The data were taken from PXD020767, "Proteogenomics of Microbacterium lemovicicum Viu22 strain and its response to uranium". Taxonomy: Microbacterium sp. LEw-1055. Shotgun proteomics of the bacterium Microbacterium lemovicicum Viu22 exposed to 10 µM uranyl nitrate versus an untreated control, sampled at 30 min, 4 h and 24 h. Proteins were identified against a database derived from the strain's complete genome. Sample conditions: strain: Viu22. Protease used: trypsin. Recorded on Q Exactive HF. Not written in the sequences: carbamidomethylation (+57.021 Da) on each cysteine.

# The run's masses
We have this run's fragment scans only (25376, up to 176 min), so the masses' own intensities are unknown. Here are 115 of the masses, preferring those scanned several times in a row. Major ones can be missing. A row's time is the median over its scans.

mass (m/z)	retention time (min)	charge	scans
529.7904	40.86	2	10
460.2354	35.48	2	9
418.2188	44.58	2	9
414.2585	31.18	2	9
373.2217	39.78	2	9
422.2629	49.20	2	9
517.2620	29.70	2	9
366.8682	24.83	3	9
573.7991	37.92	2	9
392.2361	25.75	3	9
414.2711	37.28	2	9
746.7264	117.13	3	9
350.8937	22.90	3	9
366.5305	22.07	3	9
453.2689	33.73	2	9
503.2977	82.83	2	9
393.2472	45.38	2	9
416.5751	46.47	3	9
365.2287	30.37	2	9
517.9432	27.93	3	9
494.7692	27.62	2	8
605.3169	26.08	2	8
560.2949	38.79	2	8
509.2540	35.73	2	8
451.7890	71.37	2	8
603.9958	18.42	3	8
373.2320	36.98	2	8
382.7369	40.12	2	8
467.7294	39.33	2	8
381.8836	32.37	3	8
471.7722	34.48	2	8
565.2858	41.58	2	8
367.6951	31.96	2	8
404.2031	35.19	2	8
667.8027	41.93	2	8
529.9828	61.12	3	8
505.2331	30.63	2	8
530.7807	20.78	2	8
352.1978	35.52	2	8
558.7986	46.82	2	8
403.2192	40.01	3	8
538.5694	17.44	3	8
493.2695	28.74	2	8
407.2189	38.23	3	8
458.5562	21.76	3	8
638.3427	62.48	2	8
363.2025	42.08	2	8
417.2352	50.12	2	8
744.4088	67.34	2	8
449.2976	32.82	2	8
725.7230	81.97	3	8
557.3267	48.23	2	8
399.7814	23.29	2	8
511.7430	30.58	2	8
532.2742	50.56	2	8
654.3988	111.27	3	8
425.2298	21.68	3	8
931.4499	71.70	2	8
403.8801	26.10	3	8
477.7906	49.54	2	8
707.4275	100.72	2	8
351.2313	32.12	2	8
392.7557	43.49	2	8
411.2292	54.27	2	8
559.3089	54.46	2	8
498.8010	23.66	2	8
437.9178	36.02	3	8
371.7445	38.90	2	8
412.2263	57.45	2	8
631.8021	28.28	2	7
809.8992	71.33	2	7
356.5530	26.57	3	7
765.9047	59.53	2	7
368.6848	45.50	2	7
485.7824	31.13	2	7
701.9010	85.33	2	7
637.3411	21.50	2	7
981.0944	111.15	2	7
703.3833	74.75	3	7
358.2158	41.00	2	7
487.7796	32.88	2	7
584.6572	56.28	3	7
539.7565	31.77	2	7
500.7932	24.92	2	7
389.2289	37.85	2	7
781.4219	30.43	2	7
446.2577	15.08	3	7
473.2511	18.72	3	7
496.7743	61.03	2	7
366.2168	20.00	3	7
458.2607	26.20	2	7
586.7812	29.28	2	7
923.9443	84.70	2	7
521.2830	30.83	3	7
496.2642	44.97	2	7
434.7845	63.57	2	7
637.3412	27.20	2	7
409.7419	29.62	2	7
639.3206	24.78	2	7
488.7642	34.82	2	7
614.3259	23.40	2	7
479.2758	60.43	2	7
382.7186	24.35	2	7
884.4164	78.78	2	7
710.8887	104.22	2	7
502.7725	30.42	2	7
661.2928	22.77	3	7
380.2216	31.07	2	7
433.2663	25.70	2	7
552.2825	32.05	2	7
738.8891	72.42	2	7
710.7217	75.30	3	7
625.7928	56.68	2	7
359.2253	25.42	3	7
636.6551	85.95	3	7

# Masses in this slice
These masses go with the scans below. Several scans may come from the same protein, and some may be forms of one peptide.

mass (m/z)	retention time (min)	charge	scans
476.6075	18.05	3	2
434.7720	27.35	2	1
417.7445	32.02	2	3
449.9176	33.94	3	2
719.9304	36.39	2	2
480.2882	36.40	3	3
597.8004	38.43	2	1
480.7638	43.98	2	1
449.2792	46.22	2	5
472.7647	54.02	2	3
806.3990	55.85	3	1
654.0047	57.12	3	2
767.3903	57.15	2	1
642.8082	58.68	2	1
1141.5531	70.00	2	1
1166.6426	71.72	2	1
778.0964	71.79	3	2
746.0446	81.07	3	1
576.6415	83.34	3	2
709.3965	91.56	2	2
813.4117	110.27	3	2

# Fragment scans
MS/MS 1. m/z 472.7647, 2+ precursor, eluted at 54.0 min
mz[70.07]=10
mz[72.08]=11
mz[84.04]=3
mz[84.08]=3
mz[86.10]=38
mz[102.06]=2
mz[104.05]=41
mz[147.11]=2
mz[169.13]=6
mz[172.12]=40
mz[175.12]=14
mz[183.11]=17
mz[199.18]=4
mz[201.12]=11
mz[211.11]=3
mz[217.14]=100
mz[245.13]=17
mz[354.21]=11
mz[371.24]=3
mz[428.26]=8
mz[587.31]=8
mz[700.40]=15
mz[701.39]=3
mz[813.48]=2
Marked peaks:
- y1 +R, 175.12
- y3 +PV, 371.24
- y5 +DT, 587.31
- y6 +L, 700.40
- y7 +L, 813.48
- b2 +ML, 245.13
- y3-NH3, 354.21
- a2, 217.14
- immonium P, 70.07
- immonium V, 72.08
- immonium L/I, 86.10
- immonium M, 104.05
Possible sequences:
1. MLLDTPVR | 0.99

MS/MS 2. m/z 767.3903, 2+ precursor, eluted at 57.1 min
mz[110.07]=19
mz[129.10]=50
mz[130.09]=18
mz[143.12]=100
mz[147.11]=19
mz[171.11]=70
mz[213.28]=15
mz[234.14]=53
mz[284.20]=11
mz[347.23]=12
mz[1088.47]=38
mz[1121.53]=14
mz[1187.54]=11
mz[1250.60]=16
Marked peaks:
- y1 +K, 147.11
- y2 +S, 234.14
- y3 +L, 347.23
- y10, 1121.53
- b2 +AV, 171.11
- b3 +L, 284.20
- b10, 1088.47
- b11 +V, 1187.54
- y1-H2O, 129.10
- y1-NH3, 130.09
- a2, 143.12
- immonium H, 110.07
Possible sequences:
1. AVLECAGIHDVLSK and a sodium ion in place of a proton (+21.982 Da), position not fixed by the fragments | 0.90

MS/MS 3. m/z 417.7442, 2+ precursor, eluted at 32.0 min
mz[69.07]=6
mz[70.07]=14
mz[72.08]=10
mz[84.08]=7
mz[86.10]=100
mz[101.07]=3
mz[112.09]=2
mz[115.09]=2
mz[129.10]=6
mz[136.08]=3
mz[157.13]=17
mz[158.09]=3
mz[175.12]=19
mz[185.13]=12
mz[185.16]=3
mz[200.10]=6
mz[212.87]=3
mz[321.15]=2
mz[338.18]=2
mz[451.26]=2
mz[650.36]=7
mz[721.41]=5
Marked peaks:
- y1 +R, 175.12
- y2 +Y, 338.18
- y3 +L, 451.26
- y5 +AQ, 650.36
- y6 +A, 721.41
- b2 +IA, 185.13
- y1-NH3, 158.09
- y2-NH3, 321.15
- a2, 157.13
- int(AQ), 200.10
- immonium L/I, 86.10
- immonium Q, 101.07
- immonium R-NH3, 112.09
- immonium Y, 136.08
Possible sequences:
1. IAAQLYR | 0.99

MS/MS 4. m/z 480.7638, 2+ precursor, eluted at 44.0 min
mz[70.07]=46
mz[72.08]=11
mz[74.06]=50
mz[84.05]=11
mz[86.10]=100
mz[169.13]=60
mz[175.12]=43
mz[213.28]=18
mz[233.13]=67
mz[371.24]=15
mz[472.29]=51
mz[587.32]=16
Compared with scan 1, the neutral mass is about 16.00 Da heavier. Shared peaks include scan 1's y1, y3 and y5.
Marked peaks:
- y1 +R, 175.12
- y3 +PV, 371.24
- y4 +T, 472.29
- y5 +D, 587.32
- a2, 233.13
- immonium P, 70.07
- immonium V, 72.08
- immonium T, 74.06
- immonium L/I, 86.10
Possible sequences:
1. M(+15.99)LLDTPVR | 0.99

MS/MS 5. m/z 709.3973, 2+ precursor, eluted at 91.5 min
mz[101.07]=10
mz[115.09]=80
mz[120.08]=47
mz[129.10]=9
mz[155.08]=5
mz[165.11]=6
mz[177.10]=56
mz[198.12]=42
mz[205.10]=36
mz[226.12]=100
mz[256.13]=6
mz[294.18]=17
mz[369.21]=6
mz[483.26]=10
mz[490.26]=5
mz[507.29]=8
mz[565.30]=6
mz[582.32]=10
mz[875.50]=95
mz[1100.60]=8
Marked peaks:
- y2 +FK, 294.18
- y4 +NV, 507.29
- y8, 875.50
- y10 +PQ, 1100.60
- b2 +GF, 205.10
- y1-H2O, 129.10
- y4-NH3, 490.26
- a2, 177.10
- int(PG), 155.08
- int(PQ-CO), 198.12
- int(PQ), 226.12
- int(PGT), 256.13
- int(PGTIN), 483.26
- int(PGTINV), 582.32
- immonium Q, 101.07
- immonium F, 120.08
Possible sequences:
1. GFLPQPGTINVFK | 0.90

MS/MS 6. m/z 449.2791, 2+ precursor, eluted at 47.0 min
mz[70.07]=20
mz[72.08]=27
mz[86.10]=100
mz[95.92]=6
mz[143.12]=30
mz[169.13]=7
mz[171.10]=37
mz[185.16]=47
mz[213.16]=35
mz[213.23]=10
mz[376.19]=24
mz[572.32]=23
Marked peaks:
- y4, 376.19
- y6 +PV, 572.32
- b2 +IV, 213.16
- a2, 185.16
- immonium P, 70.07
- immonium V, 72.08
- immonium L/I, 86.10
Possible sequences:
1. IVLPVGSGR | 0.90

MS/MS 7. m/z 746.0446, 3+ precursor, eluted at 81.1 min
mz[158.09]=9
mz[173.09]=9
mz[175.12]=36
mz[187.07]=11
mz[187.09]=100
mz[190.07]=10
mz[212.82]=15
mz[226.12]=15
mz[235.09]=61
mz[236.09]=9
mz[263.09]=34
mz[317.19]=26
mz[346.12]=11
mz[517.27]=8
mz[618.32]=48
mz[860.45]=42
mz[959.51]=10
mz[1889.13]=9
Marked peaks:
- y1 +R, 175.12
- y3 +AA, 317.19
- y5 +AE, 517.27
- y6 +T, 618.32
- y8 +LE, 860.45
- y9 +V, 959.51
- b2 +MM, 263.09
- y1-NH3, 158.09
- b3-H2O, 346.12
- a2, 235.09
- int(TA), 173.09
- int(PQ), 226.12
Possible sequences:
1. MMTAVGRPQFSAVLETAEAAR | 0.90

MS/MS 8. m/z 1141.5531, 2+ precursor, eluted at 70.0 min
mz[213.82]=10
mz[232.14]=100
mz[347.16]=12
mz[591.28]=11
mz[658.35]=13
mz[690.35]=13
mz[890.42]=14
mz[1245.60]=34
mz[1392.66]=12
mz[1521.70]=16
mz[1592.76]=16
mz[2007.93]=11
Marked peaks:
- y2 +GR, 232.14
- y3 +D, 347.16
- y6 +PTI, 658.35
- y12, 1245.60
- y13 +F, 1392.66
- y14 +E, 1521.70
- y15 +A, 1592.76
- b5, 591.28
- b6 +V, 690.35
- b8 +AE, 890.42
Possible sequences:
1. KFAEDVAEFGTVESNPTIDGR | 0.90

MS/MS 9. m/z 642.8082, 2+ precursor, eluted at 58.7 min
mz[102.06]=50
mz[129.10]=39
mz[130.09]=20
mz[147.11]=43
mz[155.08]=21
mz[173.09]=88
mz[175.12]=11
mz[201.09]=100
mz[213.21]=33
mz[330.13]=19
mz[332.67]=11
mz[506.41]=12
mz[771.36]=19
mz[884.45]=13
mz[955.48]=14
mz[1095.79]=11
Marked peaks:
- y1 +K, 147.11
- y7, 771.36
- y8 +I, 884.45
- y9 +A, 955.48
- b2 +AE, 201.09
- b3 +E, 330.13
- y1-H2O, 129.10
- y1-NH3, 130.09
- a2, 173.09
- immonium E, 102.06
Possible sequences:
1. AEEAIAMIASEK with a sodium ion in place of a proton (+21.982 Da); the site is not settled | 0.40
2. anything else | 0.60

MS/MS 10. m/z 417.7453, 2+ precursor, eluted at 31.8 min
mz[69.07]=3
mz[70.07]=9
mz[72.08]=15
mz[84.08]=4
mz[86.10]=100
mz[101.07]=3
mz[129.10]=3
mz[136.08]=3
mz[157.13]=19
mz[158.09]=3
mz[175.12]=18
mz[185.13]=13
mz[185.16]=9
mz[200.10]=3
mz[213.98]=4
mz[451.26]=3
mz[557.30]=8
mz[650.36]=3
The same precursor as scan 3 and at about the same time. Shared peaks include scan 3's b2, y1, y3 and y5.
Marked peaks:
- y1 +R, 175.12
- y3 +LY, 451.26
- y5 +AQ, 650.36
- b2 +IA, 185.13
- y1-NH3, 158.09
- a2, 157.13
- int(AQ), 200.10
- immonium L/I, 86.10
- immonium Q, 101.07
- immonium Y, 136.08
Possible sequences:
1. IAAQLYR | 0.75
2. anything else | 0.25

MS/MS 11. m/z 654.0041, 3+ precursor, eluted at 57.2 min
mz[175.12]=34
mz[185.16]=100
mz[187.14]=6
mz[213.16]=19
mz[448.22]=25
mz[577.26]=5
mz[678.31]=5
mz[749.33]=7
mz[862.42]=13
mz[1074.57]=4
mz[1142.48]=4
Marked peaks:
- y1 +R, 175.12
- y4 +SGE, 448.22
- y5 +E, 577.26
- y6 +T, 678.31
- y7 +A, 749.33
- y8 +L, 862.42
- y10 +LV, 1074.57
- b2 +VI, 213.16
- a2, 185.16
Possible sequences:
1. VIGTEDDRLVLATESGER | 0.90

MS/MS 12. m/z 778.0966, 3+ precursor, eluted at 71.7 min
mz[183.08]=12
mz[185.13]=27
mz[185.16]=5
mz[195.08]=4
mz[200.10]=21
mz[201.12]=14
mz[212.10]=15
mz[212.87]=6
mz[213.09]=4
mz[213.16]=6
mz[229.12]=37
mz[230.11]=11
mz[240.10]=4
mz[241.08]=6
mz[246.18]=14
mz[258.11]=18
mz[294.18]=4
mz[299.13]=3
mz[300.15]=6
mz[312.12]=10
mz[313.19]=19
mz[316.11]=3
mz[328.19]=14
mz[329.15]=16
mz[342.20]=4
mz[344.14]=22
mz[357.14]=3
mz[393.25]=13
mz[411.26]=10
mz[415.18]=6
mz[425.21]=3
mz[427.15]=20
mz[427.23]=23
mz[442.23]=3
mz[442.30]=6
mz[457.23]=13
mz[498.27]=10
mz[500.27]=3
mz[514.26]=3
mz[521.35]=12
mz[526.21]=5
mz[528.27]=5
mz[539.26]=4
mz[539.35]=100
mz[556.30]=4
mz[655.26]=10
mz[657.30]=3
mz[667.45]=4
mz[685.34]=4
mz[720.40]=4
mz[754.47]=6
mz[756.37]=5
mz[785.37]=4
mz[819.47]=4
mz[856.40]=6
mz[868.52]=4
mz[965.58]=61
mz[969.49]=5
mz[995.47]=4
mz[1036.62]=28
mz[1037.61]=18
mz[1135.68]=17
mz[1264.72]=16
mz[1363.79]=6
Marked peaks:
- y2 +VK, 246.18
- y4 +PV, 442.30
- y5 +P, 539.35
- y6 +K, 667.45
- y7 +S, 754.47
- y8 +N, 868.52
- y9 +P, 965.58
- y10 +A, 1036.62
- y11 +V, 1135.68
- y12 +E, 1264.72
- y13 +V, 1363.79
- b2 +LA, 185.13
- b3 +Q, 313.19
- b4 +E, 442.23
- b8, 856.40
- b9 +L, 969.49
- b4-NH3, 425.21
- int(LV-CO), 185.16
- int(AQ), 200.10
- int(DL-CO), 201.12
- int(PN), 212.10
- int(LV), 213.16
- int(DL), 229.12
- int(QE-CO), 230.11
- int(QE-H2O), 240.10
- int(QE), 258.11
- int(PPV), 294.18
- int(PNS), 299.13
- int(ADL), 300.15
- int(EAD), 316.11
- int(DLV), 328.19
- int(AQE), 329.15
- int(LDL), 342.20
- int(DLD), 344.14
- int(PPVV), 393.25
- int(ADLD), 415.18
- int(PNSK), 427.23
- int(DLDL), 457.23
Possible sequences:
1. LAQEADLDLVEVAPNSKPPVVK | 0.99

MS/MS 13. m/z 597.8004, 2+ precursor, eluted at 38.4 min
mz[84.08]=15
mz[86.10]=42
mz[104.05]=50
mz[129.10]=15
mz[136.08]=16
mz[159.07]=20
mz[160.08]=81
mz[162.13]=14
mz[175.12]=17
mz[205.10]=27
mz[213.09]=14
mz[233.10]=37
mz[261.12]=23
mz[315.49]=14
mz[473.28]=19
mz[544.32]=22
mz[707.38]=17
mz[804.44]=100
Marked peaks:
- y1 +R, 175.12
- y5, 473.28
- y6 +A, 544.32
- y7 +Y, 707.38
- y8 +P, 804.44
- b2 +MT, 233.10
- a2, 205.10
- int(TG), 159.07
- int(PY), 261.12
- immonium L/I, 86.10
- immonium M, 104.05
- immonium Y, 136.08
Possible sequences:
1. MTGTPYAAGGIR | 0.99

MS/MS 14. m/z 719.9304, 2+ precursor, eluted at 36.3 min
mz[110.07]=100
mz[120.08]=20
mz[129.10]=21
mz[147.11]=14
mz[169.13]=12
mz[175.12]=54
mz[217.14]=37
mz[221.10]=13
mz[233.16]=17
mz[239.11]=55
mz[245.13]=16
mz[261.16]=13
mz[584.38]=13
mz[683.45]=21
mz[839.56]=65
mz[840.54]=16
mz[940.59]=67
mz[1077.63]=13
Marked peaks:
- y1 +R, 175.12
- y5, 584.38
- y6 +V, 683.45
- y9 +TGV, 940.59
- b2 +FL, 261.16
- a2, 233.16
- int(TH-H2O), 221.10
- int(TH), 239.11
- immonium H, 110.07
- immonium F, 120.08
Possible sequences:
1. FLTHTGVVAPLKR | 0.99

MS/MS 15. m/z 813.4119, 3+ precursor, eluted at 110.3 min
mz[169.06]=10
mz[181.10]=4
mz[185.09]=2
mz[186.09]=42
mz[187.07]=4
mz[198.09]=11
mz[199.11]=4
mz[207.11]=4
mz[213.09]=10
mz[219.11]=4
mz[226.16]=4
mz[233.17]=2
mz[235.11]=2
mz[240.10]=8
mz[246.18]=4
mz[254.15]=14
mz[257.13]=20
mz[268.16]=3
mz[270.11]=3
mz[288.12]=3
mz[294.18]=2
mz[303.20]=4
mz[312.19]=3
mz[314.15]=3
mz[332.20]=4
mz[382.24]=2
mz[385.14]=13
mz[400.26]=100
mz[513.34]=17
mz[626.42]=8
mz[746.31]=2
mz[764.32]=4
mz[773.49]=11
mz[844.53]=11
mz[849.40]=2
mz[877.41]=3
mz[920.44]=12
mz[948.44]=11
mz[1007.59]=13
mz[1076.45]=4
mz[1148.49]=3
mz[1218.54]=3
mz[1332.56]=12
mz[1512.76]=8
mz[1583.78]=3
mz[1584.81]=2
Marked peaks:
- y2 +VK, 246.18
- y3 +G, 303.20
- y4 +P, 400.26
- y5 +L, 513.34
- y6 +I, 626.42
- y7 +F, 773.49
- y8 +A, 844.53
- y9 +Y, 1007.59
- b2 +NA, 186.09
- b3 +A, 257.13
- b4 +G, 314.15
- b8, 764.32
- b9 +I, 877.41
- b10 +A, 948.44
- b14, 1332.56
- y4-H2O, 382.24
- b2-NH3, 169.06
- b3-NH3, 240.10
- b8-H2O, 746.31
- a9, 849.40
- a10, 920.44
- int(TP-H2O), 181.10
- int(PD-CO), 185.09
- int(TP), 199.11
- int(YA-CO), 207.11
- int(PD), 213.09
- int(AF), 219.11
- int(YA), 235.11
- int(PGV), 254.15
- int(LPG), 268.16
- int(PDG), 270.11
- int(PTI-H2O), 294.18
- int(PTI), 312.19
- int(AFI), 332.20
- int(PDGD), 385.14
Possible sequences:
1. NAAGETPTIAPDGDVYAFILPGVK with a sodium ion in place of a proton (+21.982 Da) (unlocalised) | 0.90

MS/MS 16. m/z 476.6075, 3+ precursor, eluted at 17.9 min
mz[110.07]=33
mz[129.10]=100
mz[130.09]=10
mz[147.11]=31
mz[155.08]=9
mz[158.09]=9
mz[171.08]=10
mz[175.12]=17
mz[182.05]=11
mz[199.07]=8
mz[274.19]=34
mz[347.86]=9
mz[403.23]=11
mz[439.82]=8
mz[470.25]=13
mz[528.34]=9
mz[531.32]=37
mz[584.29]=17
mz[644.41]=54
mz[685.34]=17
Marked peaks:
- y1 +R, 175.12
- y2 +V, 274.19
- y3 +E, 403.23
- y4 +K, 531.32
- y5 +L, 644.41
- b4, 470.25
- b5 +N, 584.29
- b6 +T, 685.34
- y1-NH3, 158.09
Possible sequences:
1. RNQANTVLKEVR | 0.99

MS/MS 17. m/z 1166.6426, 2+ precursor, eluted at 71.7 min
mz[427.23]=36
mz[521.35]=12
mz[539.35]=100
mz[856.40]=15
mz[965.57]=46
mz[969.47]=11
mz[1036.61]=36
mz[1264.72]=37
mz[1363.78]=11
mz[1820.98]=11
Same neutral mass as scan 12, at another charge and at about the same time. Shared peaks include that scan's b8, b9, y5, y9, y10, y12 and y13.
Marked peaks:
- y5, 539.35
- y9, 965.57
- y10 +A, 1036.61
- y12 +EV, 1264.72
- y13 +V, 1363.78
- b8, 856.40
- b9 +L, 969.47
- int(PNSK), 427.23
Possible sequences:
1. LAQEADLDLVEVAPNSKPPVVK | 0.90

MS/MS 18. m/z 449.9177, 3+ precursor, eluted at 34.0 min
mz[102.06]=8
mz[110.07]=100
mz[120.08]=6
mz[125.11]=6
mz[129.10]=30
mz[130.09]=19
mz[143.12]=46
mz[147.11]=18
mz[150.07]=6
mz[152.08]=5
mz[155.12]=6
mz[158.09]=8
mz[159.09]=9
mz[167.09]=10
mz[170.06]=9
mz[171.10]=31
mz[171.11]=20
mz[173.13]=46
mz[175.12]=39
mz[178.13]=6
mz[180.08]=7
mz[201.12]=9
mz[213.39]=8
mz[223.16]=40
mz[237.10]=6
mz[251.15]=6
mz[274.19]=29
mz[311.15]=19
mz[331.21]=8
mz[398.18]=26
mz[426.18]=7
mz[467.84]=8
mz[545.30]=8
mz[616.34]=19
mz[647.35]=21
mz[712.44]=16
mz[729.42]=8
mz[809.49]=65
Marked peaks:
- y1 +R, 175.12
- y2 +V, 274.19
- y6, 712.44
- y7 +P, 809.49
- b2 +LS, 201.12
- y1-NH3, 158.09
- a2, 173.13
- immonium E, 102.06
- immonium H, 110.07
Possible sequences:
1. LSGSGHPPLVEVR | 0.90

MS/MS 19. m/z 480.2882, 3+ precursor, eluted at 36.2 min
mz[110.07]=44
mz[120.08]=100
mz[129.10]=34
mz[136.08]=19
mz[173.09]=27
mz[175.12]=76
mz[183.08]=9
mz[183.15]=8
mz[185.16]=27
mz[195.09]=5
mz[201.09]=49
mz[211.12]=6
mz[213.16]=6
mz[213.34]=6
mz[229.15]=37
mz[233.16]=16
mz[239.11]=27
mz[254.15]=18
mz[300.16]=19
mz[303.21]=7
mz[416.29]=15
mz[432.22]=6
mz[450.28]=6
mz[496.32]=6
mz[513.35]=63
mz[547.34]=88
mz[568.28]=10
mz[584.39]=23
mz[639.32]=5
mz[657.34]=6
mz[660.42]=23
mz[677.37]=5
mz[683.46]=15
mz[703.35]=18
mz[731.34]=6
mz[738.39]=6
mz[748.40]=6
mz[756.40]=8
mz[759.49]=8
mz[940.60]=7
Same neutral mass as scan 14, in a different charge state and at about the same time. Shared peaks include that scan's y1, y5, y6 and y9.
Marked peaks:
- y1 +R, 175.12
- y2 +K, 303.21
- y3 +L, 416.29
- y4 +P, 513.35
- y5 +A, 584.39
- y6 +V, 683.46
- y9 +TGV, 940.60
- b6, 657.34
- b7 +V, 756.40
- y4-NH3, 496.32
- b6-H2O, 639.32
- b7-H2O, 738.39
- a2, 233.16
- int(TH-CO), 211.12
- int(TH), 239.11
- immonium H, 110.07
- immonium F, 120.08
Possible sequences:
1. FLTHTGVVAPLKR | 0.99

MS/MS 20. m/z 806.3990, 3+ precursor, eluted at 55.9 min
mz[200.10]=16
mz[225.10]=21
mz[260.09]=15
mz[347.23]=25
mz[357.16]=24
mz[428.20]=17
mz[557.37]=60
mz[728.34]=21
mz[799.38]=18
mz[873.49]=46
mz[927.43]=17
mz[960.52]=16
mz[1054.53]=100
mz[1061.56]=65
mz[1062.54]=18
Marked peaks:
- y8, 873.49
- y9 +S, 960.52
- y10 +T, 1061.56
- b2 +SH, 225.10
- b7, 728.34
- b8 +A, 799.38
- b10 +GA, 927.43
- int(QA), 200.10
- int(SGD), 260.09
- int(PMQ), 357.16
- int(PMQA), 428.20
Possible sequences:
1. SHATTVMAGASGDAVTSPMQATVVK | 0.90

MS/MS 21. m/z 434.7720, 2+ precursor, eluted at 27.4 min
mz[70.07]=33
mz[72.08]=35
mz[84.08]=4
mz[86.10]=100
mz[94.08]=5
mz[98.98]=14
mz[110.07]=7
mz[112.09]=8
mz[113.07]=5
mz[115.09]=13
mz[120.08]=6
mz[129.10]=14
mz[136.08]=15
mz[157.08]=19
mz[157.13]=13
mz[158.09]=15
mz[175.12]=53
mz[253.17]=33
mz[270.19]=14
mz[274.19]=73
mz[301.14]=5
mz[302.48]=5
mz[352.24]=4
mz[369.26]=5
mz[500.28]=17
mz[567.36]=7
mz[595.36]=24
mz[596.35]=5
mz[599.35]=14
Marked peaks:
- y1 +R, 175.12
- y2 +V, 274.19
- y4 +PE, 500.28
- y5 +V, 599.35
- b2 +IR, 270.19
- b3 +V, 369.26
- b5 +PE, 595.36
- y1-NH3, 158.09
- b2-NH3, 253.17
- b3-NH3, 352.24
- a5, 567.36
- immonium P, 70.07
- immonium V, 72.08
- immonium L/I, 86.10
- immonium R-NH3, 112.09
Possible sequences:
1. IRVPEVR | 0.98

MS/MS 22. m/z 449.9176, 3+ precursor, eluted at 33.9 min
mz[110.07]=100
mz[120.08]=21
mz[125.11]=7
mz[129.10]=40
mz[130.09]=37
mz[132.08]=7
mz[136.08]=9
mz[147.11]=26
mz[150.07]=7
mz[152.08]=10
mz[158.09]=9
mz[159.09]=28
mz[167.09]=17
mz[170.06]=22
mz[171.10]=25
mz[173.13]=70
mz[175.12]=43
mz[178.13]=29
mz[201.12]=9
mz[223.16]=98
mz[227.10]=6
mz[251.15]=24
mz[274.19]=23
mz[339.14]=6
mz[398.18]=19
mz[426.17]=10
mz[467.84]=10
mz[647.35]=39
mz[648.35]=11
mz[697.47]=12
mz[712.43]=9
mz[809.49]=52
The same precursor as scan 18 and at about the same time. Shared peaks include scan 18's b2, y1, y2, y6 and y7.
Marked peaks:
- y1 +R, 175.12
- y2 +V, 274.19
- y6, 712.43
- y7 +P, 809.49
- b2 +LS, 201.12
- y1-NH3, 158.09
- a2, 173.13
- immonium H, 110.07
Possible sequences:
1. LSGSGHPPLVEVR | 0.90

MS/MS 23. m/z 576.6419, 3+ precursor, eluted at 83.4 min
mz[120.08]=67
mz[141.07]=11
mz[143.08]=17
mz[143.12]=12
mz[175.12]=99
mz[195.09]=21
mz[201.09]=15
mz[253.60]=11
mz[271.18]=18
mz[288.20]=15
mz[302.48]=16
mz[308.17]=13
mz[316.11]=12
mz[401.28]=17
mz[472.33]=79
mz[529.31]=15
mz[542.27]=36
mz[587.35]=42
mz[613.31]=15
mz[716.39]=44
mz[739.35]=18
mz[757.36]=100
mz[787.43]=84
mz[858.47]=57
Marked peaks:
- y1 +R, 175.12
- y2 +L, 288.20
- y3 +L, 401.28
- y4 +A, 472.33
- y5 +D, 587.35
- y6 +E, 716.39
- y7 +A, 787.43
- y8 +A, 858.47
- b2 +HG, 195.09
- b3 +I, 308.17
- b5 +SF, 542.27
- b6 +A, 613.31
- b8 +SG, 757.36
- y2-NH3, 271.18
- b8-H2O, 739.35
- int(AA), 143.08
- int(AE), 201.09
- int(AED), 316.11
- immonium F, 120.08
Possible sequences:
1. HGISFASGLAAEDALLR | 0.99

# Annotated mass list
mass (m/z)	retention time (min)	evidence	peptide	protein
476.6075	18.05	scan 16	RNQANTVLKEVR	infC
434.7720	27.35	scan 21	IRVPEVR	infC
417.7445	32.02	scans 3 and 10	IAAQLYR	-
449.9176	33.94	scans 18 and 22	LSGSGHPPLVEVR	-
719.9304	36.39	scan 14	FLTHTGVVAPLKR	-
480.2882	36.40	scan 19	FLTHTGVVAPLKR	-
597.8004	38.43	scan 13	MTGTPYAAGGIR	-
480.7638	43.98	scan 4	M(+15.99)LLDTPVR	-
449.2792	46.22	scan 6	IVLPVGSGR	-
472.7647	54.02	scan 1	MLLDTPVR	-
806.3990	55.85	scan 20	SHATTVMAGASGDAVTSPMQATVVK	-
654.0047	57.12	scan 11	VIGTEDDRLVLATESGER	-
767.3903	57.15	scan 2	AVLECAGIHDVLSK with a sodium ion in place of a proton (+21.982 Da) (unlocalised)	rpsE
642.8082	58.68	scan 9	AEEAIAMIASEK, carrying a sodium ion in place of a proton (+21.982 Da) at an undetermined site (only a guess)	-
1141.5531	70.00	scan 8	KFAEDVAEFGTVESNPTIDGR	infC
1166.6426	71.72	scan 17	LAQEADLDLVEVAPNSKPPVVK	a variant or close relative of infC
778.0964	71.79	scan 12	LAQEADLDLVEVAPNSKPPVVK	a variant or close relative of infC
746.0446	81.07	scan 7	MMTAVGRPQFSAVLETAEAAR	guaB1
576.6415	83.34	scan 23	HGISFASGLAAEDALLR	-
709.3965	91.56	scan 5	GFLPQPGTINVFK	-
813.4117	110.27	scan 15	NAAGETPTIAPDGDVYAFILPGVK and a sodium ion in place of a proton (+21.982 Da), position not fixed by the fragments	-

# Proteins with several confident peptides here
- Scans 8, 12, 16, 17 and 21: 4 peptides of Translation initiation factor IF-3 (infC, A0A4Y3QKJ4, Microbacterium testaceum) or of its close relatives.